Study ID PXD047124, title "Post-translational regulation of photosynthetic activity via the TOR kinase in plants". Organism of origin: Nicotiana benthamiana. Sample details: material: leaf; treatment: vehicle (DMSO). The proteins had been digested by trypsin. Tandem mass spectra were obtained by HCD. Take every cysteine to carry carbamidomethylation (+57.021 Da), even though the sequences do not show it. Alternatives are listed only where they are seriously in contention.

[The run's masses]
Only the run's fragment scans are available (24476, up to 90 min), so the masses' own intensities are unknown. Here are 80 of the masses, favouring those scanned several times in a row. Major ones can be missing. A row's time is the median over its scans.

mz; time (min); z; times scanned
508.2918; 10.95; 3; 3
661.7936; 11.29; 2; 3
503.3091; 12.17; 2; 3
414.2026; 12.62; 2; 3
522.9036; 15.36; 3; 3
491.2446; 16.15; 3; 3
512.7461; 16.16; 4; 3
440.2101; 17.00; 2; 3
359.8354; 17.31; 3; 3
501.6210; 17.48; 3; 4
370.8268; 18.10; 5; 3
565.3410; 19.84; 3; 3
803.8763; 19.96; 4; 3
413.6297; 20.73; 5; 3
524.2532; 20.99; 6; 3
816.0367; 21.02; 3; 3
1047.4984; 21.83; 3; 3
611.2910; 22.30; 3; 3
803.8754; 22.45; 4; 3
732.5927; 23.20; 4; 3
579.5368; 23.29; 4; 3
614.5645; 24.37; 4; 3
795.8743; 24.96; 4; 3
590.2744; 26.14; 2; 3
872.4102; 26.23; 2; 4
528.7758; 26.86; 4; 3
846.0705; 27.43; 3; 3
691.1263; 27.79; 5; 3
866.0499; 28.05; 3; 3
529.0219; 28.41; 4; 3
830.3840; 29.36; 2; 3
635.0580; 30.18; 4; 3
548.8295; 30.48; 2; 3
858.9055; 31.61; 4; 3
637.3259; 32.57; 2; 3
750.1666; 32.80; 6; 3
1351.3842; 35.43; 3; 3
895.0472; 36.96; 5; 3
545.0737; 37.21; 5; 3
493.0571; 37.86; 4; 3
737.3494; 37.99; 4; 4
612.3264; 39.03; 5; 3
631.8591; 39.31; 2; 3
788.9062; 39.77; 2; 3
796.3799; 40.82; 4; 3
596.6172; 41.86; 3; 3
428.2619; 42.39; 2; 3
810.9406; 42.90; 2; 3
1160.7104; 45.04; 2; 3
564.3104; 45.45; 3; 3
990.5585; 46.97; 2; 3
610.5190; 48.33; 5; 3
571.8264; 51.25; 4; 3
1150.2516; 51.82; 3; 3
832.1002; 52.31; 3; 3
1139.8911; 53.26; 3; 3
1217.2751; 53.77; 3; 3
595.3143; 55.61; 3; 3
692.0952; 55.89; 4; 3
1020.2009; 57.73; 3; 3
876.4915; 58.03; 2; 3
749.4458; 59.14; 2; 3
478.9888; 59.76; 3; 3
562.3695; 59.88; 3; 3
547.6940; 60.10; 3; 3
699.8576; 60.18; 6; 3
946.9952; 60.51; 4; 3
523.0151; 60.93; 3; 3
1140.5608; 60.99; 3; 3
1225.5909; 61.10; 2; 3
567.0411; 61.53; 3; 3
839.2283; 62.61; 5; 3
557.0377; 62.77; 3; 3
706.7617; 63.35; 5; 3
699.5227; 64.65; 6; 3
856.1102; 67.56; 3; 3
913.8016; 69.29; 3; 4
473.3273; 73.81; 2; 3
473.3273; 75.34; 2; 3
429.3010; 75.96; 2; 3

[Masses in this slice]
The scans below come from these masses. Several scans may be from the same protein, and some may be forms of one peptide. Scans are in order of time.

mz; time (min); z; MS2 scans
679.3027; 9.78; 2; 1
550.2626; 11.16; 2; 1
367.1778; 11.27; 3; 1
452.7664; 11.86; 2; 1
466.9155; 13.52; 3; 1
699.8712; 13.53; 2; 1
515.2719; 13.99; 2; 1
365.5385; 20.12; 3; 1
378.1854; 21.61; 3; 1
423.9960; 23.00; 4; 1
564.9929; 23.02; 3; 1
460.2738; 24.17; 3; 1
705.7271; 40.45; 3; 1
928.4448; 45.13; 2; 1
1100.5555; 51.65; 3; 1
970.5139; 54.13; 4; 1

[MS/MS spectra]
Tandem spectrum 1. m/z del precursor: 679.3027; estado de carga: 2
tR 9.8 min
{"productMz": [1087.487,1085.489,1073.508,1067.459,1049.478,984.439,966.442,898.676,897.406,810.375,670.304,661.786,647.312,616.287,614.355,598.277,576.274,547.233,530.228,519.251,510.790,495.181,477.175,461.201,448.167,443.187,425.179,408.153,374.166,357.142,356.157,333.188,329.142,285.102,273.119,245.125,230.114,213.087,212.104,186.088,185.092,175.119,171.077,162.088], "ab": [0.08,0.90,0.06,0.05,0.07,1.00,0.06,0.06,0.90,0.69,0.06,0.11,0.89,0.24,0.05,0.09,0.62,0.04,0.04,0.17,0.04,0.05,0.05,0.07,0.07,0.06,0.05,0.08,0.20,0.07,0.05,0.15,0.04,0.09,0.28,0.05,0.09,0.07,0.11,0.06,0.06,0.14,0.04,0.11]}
Proposed peptide: SGQTSSYAGGESAR (99%)
Interpreted peaks: 175.119 [y1 +R], 333.188 [y3 +SA], 519.251 [y5 +GE], 576.274 [y6 +G], 647.312 [y7 +A], 810.375 [y8 +Y], 897.406 [y9 +S], 984.439 [y10 +S], 1085.489 [y11 +T], 273.119 [b3 +SGQ], 374.166 [b4 +T], 461.201 [b5 +S], 598.277 [y12-H2O^2], 356.157 [b4-H2O], 357.142 [b4-NH3], 443.187 [b5-H2O], 245.125 [a3], 670.304 [prec-H2O^2], 186.088 [internal-GQ], 212.104 [internal-QT-H2O], 230.114 [internal-QT]

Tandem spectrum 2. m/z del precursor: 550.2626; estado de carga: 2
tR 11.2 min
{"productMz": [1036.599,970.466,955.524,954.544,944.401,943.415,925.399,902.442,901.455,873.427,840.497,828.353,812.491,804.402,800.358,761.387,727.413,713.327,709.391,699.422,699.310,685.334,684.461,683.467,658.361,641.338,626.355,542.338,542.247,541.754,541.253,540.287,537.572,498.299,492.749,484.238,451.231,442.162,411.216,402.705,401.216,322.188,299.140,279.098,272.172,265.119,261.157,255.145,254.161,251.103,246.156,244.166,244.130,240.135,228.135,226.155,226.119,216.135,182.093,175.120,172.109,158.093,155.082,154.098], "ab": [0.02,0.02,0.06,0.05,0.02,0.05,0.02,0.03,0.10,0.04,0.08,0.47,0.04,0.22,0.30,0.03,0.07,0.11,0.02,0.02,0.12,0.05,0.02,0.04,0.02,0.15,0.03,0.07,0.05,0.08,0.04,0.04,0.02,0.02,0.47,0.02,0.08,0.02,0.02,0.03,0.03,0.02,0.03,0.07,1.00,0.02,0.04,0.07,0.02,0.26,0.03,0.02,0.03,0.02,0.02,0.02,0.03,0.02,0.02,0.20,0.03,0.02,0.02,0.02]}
Proposed peptide: DYYTREPR (99%)
Interpreted peaks: 175.120 [y1 +R], 272.172 [y2 +P], 401.216 [y3 +E], 658.361 [y5 +TR], 411.216 [y6^2 +Y], 492.749 [y7^2 +Y], 279.098 [b2 +DY], 442.162 [b3 +Y], 699.310 [b5 +TR], 828.353 [b6 +E], 925.399 [b7 +P], 158.093 [y1-NH3], 254.161 [y2-H2O], 255.145 [y2-NH3], 540.287 [y4-NH3], 641.338 [y5-NH3], 804.402 [y6-NH3], 402.705 [y6-NH3^2], 484.238 [y7-NH3^2], 251.103 [a2], 800.358 [a6], 541.253 [prec-H2O^2], 541.754 [prec-NH3^2], 265.119 [internal-YT]

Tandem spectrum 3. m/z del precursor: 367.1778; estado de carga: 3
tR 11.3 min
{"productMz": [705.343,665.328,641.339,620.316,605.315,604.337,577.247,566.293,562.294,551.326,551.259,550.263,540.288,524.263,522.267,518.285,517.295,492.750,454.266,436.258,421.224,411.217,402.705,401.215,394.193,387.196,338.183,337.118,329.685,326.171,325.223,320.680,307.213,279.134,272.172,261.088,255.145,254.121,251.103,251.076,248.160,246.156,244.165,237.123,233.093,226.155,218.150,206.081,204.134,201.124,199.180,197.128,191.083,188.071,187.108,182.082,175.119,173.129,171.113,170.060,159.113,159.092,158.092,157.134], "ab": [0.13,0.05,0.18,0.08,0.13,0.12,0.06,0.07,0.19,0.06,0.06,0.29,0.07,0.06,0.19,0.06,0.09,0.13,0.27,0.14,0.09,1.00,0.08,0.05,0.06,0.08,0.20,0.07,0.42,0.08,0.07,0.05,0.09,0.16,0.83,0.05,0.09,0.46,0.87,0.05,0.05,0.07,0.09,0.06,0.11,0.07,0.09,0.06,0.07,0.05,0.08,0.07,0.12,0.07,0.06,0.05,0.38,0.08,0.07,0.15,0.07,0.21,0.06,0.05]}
Same neutral mass as scan 2, in a different charge state and at about the same time. Recurring here: that scan's y1, y2, y3, y6^2 and y7^2.
Proposed peptide: DYYTREPR (99%)
Interpreted peaks: 175.119 [y1 +R], 272.172 [y2 +P], 401.215 [y3 +E], 329.685 [y5^2 +TR], 411.217 [y6^2 +Y], 492.750 [y7^2 +Y], 158.092 [y1-NH3], 255.145 [y2-NH3], 540.288 [y4-NH3], 641.339 [y5-NH3], 320.680 [y5-H2O^2], 402.705 [y6-NH3^2], 261.088 [b2-H2O], 251.103 [a2], 550.263 [prec^2]

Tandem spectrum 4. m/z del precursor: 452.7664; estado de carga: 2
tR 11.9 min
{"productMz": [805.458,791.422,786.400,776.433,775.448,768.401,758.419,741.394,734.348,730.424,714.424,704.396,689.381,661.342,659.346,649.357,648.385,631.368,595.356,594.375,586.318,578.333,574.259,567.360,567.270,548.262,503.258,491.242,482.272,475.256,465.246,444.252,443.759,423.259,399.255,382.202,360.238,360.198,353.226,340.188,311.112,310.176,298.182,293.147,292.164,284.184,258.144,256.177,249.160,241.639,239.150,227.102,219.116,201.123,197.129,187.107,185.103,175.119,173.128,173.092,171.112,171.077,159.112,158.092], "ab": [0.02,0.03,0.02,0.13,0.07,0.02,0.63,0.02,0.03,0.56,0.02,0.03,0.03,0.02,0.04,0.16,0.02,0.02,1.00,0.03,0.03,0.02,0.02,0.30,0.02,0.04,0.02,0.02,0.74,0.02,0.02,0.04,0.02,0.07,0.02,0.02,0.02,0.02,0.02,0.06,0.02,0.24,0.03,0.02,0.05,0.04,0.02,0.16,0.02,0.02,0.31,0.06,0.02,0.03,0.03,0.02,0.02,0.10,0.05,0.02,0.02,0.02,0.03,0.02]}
Proposed peptide: VRPELYK (75%)
Interpreted peaks: 310.176 [y2 +YK], 423.259 [y3 +L], 649.357 [y5 +PE], 805.458 [y6 +R], 256.177 [b2 +VR], 353.226 [b3 +P], 482.272 [b4 +E], 241.639 [b4^2], 595.356 [b5 +L], 298.182 [b5^2], 758.419 [b6 +Y], 292.164 [y2-H2O], 293.147 [y2-NH3], 239.150 [b2-NH3], 465.246 [b4-NH3], 578.333 [b5-NH3], 741.394 [b6-NH3], 567.360 [a5], 730.424 [a6], 443.759 [prec-H2O^2], 444.252 [prec-NH3^2], 227.102 [internal-PE], 340.188 [internal-PEL]

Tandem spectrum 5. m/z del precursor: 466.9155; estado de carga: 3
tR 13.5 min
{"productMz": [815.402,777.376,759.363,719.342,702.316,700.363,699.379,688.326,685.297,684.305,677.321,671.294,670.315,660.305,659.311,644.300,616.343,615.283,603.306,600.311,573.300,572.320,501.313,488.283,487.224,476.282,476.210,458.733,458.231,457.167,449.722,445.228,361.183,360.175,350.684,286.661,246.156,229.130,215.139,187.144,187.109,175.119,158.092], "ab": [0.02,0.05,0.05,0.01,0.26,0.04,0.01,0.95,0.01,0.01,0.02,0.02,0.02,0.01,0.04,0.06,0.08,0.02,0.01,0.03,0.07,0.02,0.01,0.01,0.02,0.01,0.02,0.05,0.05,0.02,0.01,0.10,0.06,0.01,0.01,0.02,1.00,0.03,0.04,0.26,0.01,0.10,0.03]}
Proposed peptide: SENRIVPDGVNAK (90%)
Interpreted peaks: 488.283 [y5], 603.306 [y6 +D], 700.363 [y7 +P], 350.684 [y7^2], 487.224 [b4], 600.311 [b5 +I], 699.379 [b6 +V], 572.320 [a5]

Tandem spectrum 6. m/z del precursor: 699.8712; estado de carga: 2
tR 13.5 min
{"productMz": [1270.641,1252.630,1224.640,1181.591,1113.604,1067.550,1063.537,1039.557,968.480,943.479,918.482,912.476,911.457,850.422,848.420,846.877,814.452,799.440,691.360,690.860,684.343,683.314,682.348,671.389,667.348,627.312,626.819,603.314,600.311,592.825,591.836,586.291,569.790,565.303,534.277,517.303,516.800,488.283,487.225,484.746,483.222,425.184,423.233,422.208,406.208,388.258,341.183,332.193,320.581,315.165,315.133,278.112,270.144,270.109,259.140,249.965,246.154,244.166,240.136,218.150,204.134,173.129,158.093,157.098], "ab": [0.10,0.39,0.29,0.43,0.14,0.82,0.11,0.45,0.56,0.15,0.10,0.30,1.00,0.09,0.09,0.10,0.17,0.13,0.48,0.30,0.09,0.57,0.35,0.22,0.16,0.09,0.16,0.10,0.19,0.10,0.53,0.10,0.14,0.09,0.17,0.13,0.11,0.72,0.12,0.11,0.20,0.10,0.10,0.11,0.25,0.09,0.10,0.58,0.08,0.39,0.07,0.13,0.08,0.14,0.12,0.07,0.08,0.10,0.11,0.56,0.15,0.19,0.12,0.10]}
Same neutral mass as scan 5, at another charge and at about the same time. Recurring here: scan 5's b4, b5, y5 and y6.
Proposed peptide: SENRIVPDGVNAK (98%)
Interpreted peaks: 218.150 [y2 +AK], 332.193 [y3 +N], 488.283 [y5 +GV], 603.314 [y6 +D], 799.440 [y8 +VP], 591.836 [y11^2 +NRI], 487.225 [b4], 600.311 [b5 +I], 911.457 [b8 +VPD], 968.480 [b9 +G], 484.746 [b9^2], 1067.550 [b10 +V], 534.277 [b10^2], 1181.591 [b11 +N], 1252.630 [b12 +A], 626.819 [b12^2], 315.165 [y3-NH3], 682.348 [b6-NH3], 1039.557 [a10], 1224.640 [a12], 690.860 [prec-H2O^2], 691.360 [prec-NH3^2], 157.098 [internal-GV], 270.109 [internal-PDG], 483.222 [internal-PDGVN]

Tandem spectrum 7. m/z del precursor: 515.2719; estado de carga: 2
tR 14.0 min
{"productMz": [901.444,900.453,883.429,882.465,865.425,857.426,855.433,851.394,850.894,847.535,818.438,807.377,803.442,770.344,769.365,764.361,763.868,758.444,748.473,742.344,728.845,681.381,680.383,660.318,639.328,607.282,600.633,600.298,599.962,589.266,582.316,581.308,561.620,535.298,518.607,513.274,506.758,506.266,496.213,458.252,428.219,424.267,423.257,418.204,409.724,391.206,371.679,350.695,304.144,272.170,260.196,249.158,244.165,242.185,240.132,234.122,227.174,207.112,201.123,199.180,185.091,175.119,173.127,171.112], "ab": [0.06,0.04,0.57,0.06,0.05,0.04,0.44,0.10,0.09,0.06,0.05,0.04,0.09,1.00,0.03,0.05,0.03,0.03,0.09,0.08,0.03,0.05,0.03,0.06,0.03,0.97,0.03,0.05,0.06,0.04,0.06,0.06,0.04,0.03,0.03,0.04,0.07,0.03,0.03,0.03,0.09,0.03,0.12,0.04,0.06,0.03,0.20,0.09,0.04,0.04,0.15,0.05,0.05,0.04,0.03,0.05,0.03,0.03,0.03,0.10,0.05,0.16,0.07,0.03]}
Proposed peptide: FSRTDYLK (98%)
Interpreted peaks: 260.196 [y2 +LK], 423.257 [y3 +Y], 639.328 [y5 +TD], 882.465 [y7 +SR], 391.206 [b3 +FSR], 607.282 [b5 +TD], 304.144 [b5^2], 770.344 [b6 +Y], 883.429 [b7 +L], 242.185 [y2-H2O], 589.266 [b5-H2O], 865.425 [b7-H2O], 207.112 [a2], 742.344 [a6], 855.433 [a7], 506.266 [prec-H2O^2], 506.758 [prec-NH3^2]

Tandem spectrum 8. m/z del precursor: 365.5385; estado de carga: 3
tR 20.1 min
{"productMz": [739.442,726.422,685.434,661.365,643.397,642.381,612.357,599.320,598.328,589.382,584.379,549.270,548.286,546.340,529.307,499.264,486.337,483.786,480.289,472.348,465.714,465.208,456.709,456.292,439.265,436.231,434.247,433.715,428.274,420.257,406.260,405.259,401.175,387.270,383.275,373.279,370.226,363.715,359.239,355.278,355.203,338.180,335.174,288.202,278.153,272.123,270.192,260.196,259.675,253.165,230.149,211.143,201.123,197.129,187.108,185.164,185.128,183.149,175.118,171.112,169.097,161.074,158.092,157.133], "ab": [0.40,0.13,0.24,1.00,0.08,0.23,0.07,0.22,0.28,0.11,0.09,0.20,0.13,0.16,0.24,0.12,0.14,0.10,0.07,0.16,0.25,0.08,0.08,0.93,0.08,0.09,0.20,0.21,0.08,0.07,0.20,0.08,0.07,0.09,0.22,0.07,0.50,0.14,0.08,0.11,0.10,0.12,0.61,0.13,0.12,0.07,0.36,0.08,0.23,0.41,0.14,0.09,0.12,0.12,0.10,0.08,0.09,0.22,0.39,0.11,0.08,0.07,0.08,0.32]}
Proposed peptide: IRIYDVGMK (99%)
Interpreted peaks: 278.153 [y2 +MK], 335.174 [y3 +G], 434.247 [y4 +V], 549.270 [y5 +D], 270.192 [b2 +IR], 383.275 [b3 +I], 546.340 [b4 +Y], 661.365 [b5 +D], 253.165 [b2-NH3], 529.307 [b4-NH3], 355.278 [a3], 272.123 [internal-DVG], 548.286 [internal-RIYD]

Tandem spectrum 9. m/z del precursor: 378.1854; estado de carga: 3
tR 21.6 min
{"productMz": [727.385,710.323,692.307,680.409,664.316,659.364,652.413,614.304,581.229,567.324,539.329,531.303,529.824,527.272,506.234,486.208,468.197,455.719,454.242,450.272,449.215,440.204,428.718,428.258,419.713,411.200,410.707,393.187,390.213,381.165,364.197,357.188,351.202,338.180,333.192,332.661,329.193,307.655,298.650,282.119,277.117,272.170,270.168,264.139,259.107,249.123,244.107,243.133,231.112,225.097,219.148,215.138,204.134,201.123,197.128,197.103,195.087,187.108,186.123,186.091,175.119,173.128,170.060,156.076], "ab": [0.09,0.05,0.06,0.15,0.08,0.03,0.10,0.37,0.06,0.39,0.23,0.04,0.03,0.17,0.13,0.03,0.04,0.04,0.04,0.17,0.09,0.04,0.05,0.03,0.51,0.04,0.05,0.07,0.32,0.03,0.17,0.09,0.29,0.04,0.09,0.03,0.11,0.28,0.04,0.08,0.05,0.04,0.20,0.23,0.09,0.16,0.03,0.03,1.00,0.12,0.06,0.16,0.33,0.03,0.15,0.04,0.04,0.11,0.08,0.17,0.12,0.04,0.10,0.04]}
Proposed peptide: EFELSHGWK (99%)
Interpreted peaks: 333.192 [y2 +WK], 390.213 [y3 +G], 527.272 [y4 +H], 264.139 [y4^2], 614.304 [y5 +S], 307.655 [y5^2], 727.385 [y6 +L], 364.197 [y6^2], 243.133 [y6^3], 428.718 [y7^2 +E], 277.117 [b2 +EF], 298.650 [y5-H2O^2], 419.713 [y7-H2O^2], 259.107 [b2-H2O], 249.123 [a2], 282.119 [internal-SHG], 338.180 [internal-LSH], 381.165 [internal-HGW], 468.197 [internal-SHGW]
Likely interfering peptide: AERPLIVFGK (3+, m/z 377.23): 204.134 [y2], 351.202 [y3], 357.188 [b3], 450.272 [y4], 454.242 [b4], 567.324 [b5], 680.409 [b6]

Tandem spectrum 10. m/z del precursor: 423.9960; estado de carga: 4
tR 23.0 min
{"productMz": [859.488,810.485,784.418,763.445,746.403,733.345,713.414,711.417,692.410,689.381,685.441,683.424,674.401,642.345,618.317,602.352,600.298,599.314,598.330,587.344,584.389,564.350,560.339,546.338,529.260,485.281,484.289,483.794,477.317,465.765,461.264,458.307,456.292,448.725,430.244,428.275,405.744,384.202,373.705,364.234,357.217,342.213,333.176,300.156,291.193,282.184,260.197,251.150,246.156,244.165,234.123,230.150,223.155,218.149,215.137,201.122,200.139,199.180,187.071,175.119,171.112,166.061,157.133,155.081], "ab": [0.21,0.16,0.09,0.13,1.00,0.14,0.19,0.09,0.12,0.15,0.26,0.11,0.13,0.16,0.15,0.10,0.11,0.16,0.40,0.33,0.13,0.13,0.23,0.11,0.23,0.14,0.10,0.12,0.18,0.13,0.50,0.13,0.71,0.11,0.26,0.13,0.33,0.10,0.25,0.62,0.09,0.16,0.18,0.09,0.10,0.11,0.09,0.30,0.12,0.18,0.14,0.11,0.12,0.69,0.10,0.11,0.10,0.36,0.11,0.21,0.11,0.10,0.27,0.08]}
Proposed peptide: LIHISQAALGEVKDAK (98%)
Interpreted peaks: 218.149 [y2 +AK], 333.176 [y3 +D], 560.339 [y5 +VK], 689.381 [y6 +E], 746.403 [y7 +G], 373.705 [y7^2], 859.488 [y8 +L], 430.244 [y8^2], 465.765 [y9^2 +A], 364.234 [b3 +LIH], 477.317 [b4 +I], 564.350 [b5 +S], 692.410 [b6 +Q], 763.445 [b7 +A], 200.139 [y2-H2O], 201.122 [y2-NH3], 546.338 [b5-H2O], 674.401 [b6-H2O], 199.180 [a2], 171.112 [internal-LG], 187.071 [internal-GE], 223.155 [internal-IH-CO], 251.150 [internal-IH], 300.156 [internal-LGE]

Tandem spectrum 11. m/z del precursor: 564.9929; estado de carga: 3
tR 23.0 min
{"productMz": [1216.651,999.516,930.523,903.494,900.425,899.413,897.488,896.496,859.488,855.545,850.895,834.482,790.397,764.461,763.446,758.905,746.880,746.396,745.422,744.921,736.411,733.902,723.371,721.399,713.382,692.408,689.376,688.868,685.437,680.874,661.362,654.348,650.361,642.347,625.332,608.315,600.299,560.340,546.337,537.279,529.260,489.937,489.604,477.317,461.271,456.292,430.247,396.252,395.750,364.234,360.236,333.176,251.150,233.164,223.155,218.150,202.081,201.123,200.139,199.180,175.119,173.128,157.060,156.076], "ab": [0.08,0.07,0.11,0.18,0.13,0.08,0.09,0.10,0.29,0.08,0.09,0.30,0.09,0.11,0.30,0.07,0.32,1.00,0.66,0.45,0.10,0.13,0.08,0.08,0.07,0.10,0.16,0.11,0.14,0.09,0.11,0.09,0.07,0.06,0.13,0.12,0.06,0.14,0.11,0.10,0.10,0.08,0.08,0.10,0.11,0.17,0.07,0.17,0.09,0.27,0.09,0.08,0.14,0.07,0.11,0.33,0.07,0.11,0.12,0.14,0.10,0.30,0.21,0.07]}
Same neutral mass as scan 10, in a different charge state and at about the same time. The peaks in common include scan 10's b7, y2, y3, y5, y6, y7, y8 and y8^2.
Proposed peptide: LIHISQAALGEVKDAK (99%)
Interpreted peaks: 218.150 [y2 +AK], 333.176 [y3 +D], 461.271 [y4 +K], 560.340 [y5 +V], 689.376 [y6 +E], 746.396 [y7 +G], 859.488 [y8 +L], 430.247 [y8^2], 930.523 [y9 +A], 1216.651 [y12 +SQA], 733.902 [y14^2 +HI], 489.604 [y14^3], 364.234 [b3 +LIH], 477.317 [b4 +I], 692.408 [b6 +SQ], 763.446 [b7 +A], 834.482 [b8 +A], 200.139 [y2-H2O], 201.123 [y2-NH3], 546.337 [b5-H2O], 199.180 [a2], 223.155 [internal-IH-CO], 251.150 [internal-IH], 489.937 [y14^3 isotope]
Likely interfering peptide: VLRDNIQGITKPAIR (3+, m/z 565.34): 175.119 [y1], 456.292 [y4], 685.437 [y6], 855.545 [y8], 896.496 [b8]

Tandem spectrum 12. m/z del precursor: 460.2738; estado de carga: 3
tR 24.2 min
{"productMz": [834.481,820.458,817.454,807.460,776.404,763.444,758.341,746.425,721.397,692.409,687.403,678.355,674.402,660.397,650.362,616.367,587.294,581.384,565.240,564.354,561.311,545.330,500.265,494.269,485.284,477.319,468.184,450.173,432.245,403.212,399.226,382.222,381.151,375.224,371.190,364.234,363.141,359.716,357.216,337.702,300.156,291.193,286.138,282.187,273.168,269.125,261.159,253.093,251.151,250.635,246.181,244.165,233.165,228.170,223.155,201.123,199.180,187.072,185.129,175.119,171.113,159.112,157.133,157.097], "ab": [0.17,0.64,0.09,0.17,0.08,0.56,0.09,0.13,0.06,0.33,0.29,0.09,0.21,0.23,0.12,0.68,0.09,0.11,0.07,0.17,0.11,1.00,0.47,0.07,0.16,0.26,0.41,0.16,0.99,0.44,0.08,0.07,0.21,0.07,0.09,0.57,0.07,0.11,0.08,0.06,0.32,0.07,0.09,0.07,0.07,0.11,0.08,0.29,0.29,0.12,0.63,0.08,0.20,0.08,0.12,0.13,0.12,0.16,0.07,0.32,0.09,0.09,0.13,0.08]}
Compared with scan 10, the neutral mass is about 314.16 Da lighter. Shared peaks include scan 10's b3, b4, b5, b6 and b7. Shifted by that mass, divided by the ion's charge: scan 10's y5 to 246.181 (y2 here), y6 to 375.224 (y3 here), y7 to 432.245 (y4 here), y8 to 545.330 (y5 here), y8^2 to 273.168 (y5^2 here).
Proposed peptide: LIHISQAALGEVK (99%)
Interpreted peaks: 246.181 [y2 +VK], 375.224 [y3 +E], 432.245 [y4 +G], 545.330 [y5 +L], 273.168 [y5^2], 616.367 [y6 +A], 687.403 [y7 +A], 364.234 [b3 +LIH], 477.319 [b4 +I], 564.354 [b5 +S], 692.409 [b6 +Q], 763.444 [b7 +A], 834.481 [b8 +A], 228.170 [y2-H2O], 357.216 [y3-H2O], 399.226 [y8-H2O^2], 674.402 [b6-H2O], 337.702 [b6-H2O^2], 746.425 [b7-NH3], 817.454 [b8-NH3], 199.180 [a2], 157.133 [internal-AL-CO], 171.113 [internal-LG], 185.129 [internal-AL], 187.072 [internal-GE], 201.123 [internal-IS], 223.155 [internal-IH-CO], 251.151 [internal-IH], 286.138 [internal-GEV], 300.156 [internal-LGE], 371.190 [internal-ALGE]

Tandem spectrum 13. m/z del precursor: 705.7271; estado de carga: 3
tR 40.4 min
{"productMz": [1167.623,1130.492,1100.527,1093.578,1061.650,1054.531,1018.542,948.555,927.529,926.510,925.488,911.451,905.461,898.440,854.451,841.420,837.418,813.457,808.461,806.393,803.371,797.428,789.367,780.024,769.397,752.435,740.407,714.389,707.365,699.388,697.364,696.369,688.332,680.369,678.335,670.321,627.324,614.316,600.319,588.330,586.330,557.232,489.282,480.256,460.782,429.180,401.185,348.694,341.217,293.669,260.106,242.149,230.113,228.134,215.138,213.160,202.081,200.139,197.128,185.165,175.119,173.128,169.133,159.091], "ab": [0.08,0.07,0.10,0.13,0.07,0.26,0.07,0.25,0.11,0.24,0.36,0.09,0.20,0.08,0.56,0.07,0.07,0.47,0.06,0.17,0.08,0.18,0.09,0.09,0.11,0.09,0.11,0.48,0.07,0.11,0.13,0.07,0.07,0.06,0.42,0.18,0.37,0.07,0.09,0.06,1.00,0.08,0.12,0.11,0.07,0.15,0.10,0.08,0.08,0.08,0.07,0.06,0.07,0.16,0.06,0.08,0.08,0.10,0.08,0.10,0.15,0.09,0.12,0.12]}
Proposed peptide: LKPIGDAGPVIEAGGIFAYAR (99%)
Interpreted peaks: 175.119 [y1 +R], 480.256 [y4 +AYA], 627.324 [y5 +F], 740.407 [y6 +I], 797.428 [y7 +G], 854.451 [y8 +G], 925.488 [y9 +A], 1054.531 [y10 +E], 1167.623 [y11 +I], 752.435 [b8], 948.555 [b10 +PV], 837.418 [y8-NH3], 926.510 [b19-H2O^2], 228.134 [internal-GGI]

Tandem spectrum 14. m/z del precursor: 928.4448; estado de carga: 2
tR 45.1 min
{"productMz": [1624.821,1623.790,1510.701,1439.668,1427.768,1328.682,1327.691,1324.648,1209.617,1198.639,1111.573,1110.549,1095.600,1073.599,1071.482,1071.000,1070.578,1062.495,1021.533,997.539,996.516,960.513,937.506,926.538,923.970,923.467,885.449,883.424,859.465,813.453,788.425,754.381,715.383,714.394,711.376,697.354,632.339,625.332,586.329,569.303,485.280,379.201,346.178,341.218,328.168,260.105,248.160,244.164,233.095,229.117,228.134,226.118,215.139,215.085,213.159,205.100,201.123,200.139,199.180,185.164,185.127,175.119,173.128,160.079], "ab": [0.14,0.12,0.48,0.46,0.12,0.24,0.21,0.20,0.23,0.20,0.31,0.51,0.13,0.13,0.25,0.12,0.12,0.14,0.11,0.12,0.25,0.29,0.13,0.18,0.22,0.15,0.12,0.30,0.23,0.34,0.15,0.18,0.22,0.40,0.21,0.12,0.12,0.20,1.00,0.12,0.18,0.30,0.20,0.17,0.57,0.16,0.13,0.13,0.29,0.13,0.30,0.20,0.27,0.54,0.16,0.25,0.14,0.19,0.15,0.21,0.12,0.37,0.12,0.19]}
Proposed peptide: MTLADDVNLEEFVMTK (99%)
Interpreted peaks: 248.160 [y2 +TK], 379.201 [y3 +M], 625.332 [y5 +FV], 754.381 [y6 +E], 883.424 [y7 +E], 996.516 [y8 +L], 1110.549 [y9 +N], 1209.617 [y10 +V], 1324.648 [y11 +D], 1439.668 [y12 +D], 1510.701 [y13 +A], 1623.790 [y14 +L], 233.095 [b2 +MT], 346.178 [b3 +L], 215.085 [b2-H2O], 328.168 [b3-H2O], 205.100 [a2]

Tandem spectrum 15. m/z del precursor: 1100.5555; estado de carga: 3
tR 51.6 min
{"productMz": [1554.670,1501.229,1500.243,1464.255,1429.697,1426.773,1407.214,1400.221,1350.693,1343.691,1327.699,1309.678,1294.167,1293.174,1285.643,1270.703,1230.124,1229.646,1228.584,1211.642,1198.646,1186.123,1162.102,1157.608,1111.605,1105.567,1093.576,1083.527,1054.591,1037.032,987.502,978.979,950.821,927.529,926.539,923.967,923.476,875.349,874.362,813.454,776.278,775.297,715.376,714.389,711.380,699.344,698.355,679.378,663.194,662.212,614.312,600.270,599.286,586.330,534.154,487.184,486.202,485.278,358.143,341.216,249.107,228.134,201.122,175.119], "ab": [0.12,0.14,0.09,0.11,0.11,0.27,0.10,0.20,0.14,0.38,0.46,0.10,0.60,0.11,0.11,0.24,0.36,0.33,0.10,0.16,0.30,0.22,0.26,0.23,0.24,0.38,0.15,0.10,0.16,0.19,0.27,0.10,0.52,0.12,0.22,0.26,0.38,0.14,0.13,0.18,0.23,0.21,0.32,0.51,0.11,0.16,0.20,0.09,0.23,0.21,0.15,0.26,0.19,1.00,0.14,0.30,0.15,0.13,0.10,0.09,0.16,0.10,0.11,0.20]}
Proposed peptide: VTVGENNYVIGTLSAEERPQLMFDLVFEK isolated at M+1 (55%); else VTVGENN(+0.98)YVIGTLSAEERPQLMFDLVFEK (25%)
Interpreted peaks for the first candidate: 1105.567 [y19^2], 1162.102 [y20^2 +I], 1211.642 [y21^2 +V], 1293.174 [y22^2 +Y], 1407.214 [y24^2 +NN], 1500.243 [y26^2 +GE], 201.122 [b2 +VT], 1343.691 [b13-NH3]

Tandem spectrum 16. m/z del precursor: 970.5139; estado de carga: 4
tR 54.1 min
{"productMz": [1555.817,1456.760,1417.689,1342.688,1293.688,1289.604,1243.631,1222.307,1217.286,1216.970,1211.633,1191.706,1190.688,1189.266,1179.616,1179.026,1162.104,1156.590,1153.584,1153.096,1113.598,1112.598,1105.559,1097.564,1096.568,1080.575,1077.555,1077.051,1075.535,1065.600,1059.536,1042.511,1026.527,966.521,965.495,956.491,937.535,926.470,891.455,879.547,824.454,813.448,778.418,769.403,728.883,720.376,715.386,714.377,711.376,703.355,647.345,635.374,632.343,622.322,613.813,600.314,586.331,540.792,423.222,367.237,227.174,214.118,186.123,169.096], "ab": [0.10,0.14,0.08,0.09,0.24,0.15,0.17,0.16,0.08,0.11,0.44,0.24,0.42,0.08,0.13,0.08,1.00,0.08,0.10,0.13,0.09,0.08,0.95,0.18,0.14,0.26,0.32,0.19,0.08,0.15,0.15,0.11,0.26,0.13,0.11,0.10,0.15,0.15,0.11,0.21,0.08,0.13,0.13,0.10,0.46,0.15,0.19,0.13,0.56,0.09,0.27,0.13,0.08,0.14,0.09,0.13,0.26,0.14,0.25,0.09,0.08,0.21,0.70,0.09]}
Proposed peptide: NVPLRVTVGENNYVIGTLSAEERPQLMFDLVFEK isolated at M+1 (90%)
Interpreted peaks: 423.222 [y3 +FEK], 635.374 [y5 +LV], 926.470 [y15^2], 1026.527 [y17^2 +LS], 1077.051 [y18^2 +T], 1105.559 [y19^2 +G], 1162.104 [y20^2 +I], 1211.633 [y21^2 +V], 1222.307 [y32^3], 214.118 [b2 +NV], 879.547 [b8], 1065.600 [b10 +GE], 1293.688 [b12 +NN], 647.345 [b12^2], 1456.760 [b13 +Y], 728.883 [b13^2], 1555.817 [b14 +V], 778.418 [b14^2], 1096.568 [y19-H2O^2], 1153.096 [y20-H2O^2], 1153.584 [y20-NH3^2], 720.376 [b13-NH3^2], 769.403 [b14-H2O^2], 186.123 [a2], 1077.555 [y18^2 isotope]

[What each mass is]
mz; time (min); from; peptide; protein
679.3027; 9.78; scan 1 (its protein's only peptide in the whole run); SGQTSSYAGGESAR; Uncharacterized protein LOC104247612 isoform X1 (A0A1U7YJ38) (rests on one peptide)
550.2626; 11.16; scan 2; DYYTREPR; Serine/arginine-rich SC35-like splicing factor SCL30A (A0A1U7XKE7)
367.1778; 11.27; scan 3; DYYTREPR; Serine/arginine-rich SC35-like splicing factor SCL30A (A0A1U7XKE7)
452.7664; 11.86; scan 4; VRPELYK (uncertain); Histone deacetylase HDT1-like (A0A1U7VDX6), if the peptide is right
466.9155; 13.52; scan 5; SENRIVPDGVNAK; 60S ribosomal protein L10 (A0A1U7WCS2)
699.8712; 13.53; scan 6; SENRIVPDGVNAK; 60S ribosomal protein L10 (A0A1U7WCS2)
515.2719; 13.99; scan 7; FSRTDYLK; 60S ribosomal protein L10 (A0A1U7WCS2)
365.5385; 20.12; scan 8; IRIYDVGMK; 60S ribosomal protein L10 (A0A1U7WCS2)
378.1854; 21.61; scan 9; EFELSHGWK; Histone deacetylase HDT1-like (A0A1U7VDX6)
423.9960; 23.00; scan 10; LIHISQAALGEVKDAK; Histone deacetylase HDT1-like (A0A1U7VDX6)
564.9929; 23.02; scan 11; LIHISQAALGEVKDAK; Histone deacetylase HDT1-like (A0A1U7VDX6)
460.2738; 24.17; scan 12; LIHISQAALGEVK; Histone deacetylase HDT1-like (A0A1U7VDX6)
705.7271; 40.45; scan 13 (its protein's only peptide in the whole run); LKPIGDAGPVIEAGGIFAYAR; 3-isopropylmalate dehydratase (A0A1U7VLH4) (rests on one peptide)
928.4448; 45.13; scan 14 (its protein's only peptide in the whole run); MTLADDVNLEEFVMTK; 26S proteasome regulatory subunit 4 homolog A-like (A0A1U7YTK3) (rests on one peptide)
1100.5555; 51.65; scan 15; VTVGENNYVIGTLSAEERPQLMFDLVFEK isolated at M+1 (uncertain); Histone deacetylase HDT1-like (A0A1U7VDX6)
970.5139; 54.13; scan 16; NVPLRVTVGENNYVIGTLSAEERPQLMFDLVFEK isolated at M+1; Histone deacetylase HDT1-like (A0A1U7VDX6)

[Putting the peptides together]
- Scans 5, 6, 7 and 8: 3 peptides of 60S ribosomal protein L10 (LOC104222835, A0A1U7WCS2, Nicotiana sylvestris). These scans cover residues 31-39, 176-183 and 186-198 of its 219 residues.
- Scans 9, 10, 11, 12, 15 and 16: 5 peptides of Histone deacetylase HDT1-like (LOC104212464, A0A1U7VDX6, Nicotiana sylvestris). These scans cover residues 23-38 and 42-84 of its 295 residues. Scan 4 may belong here too.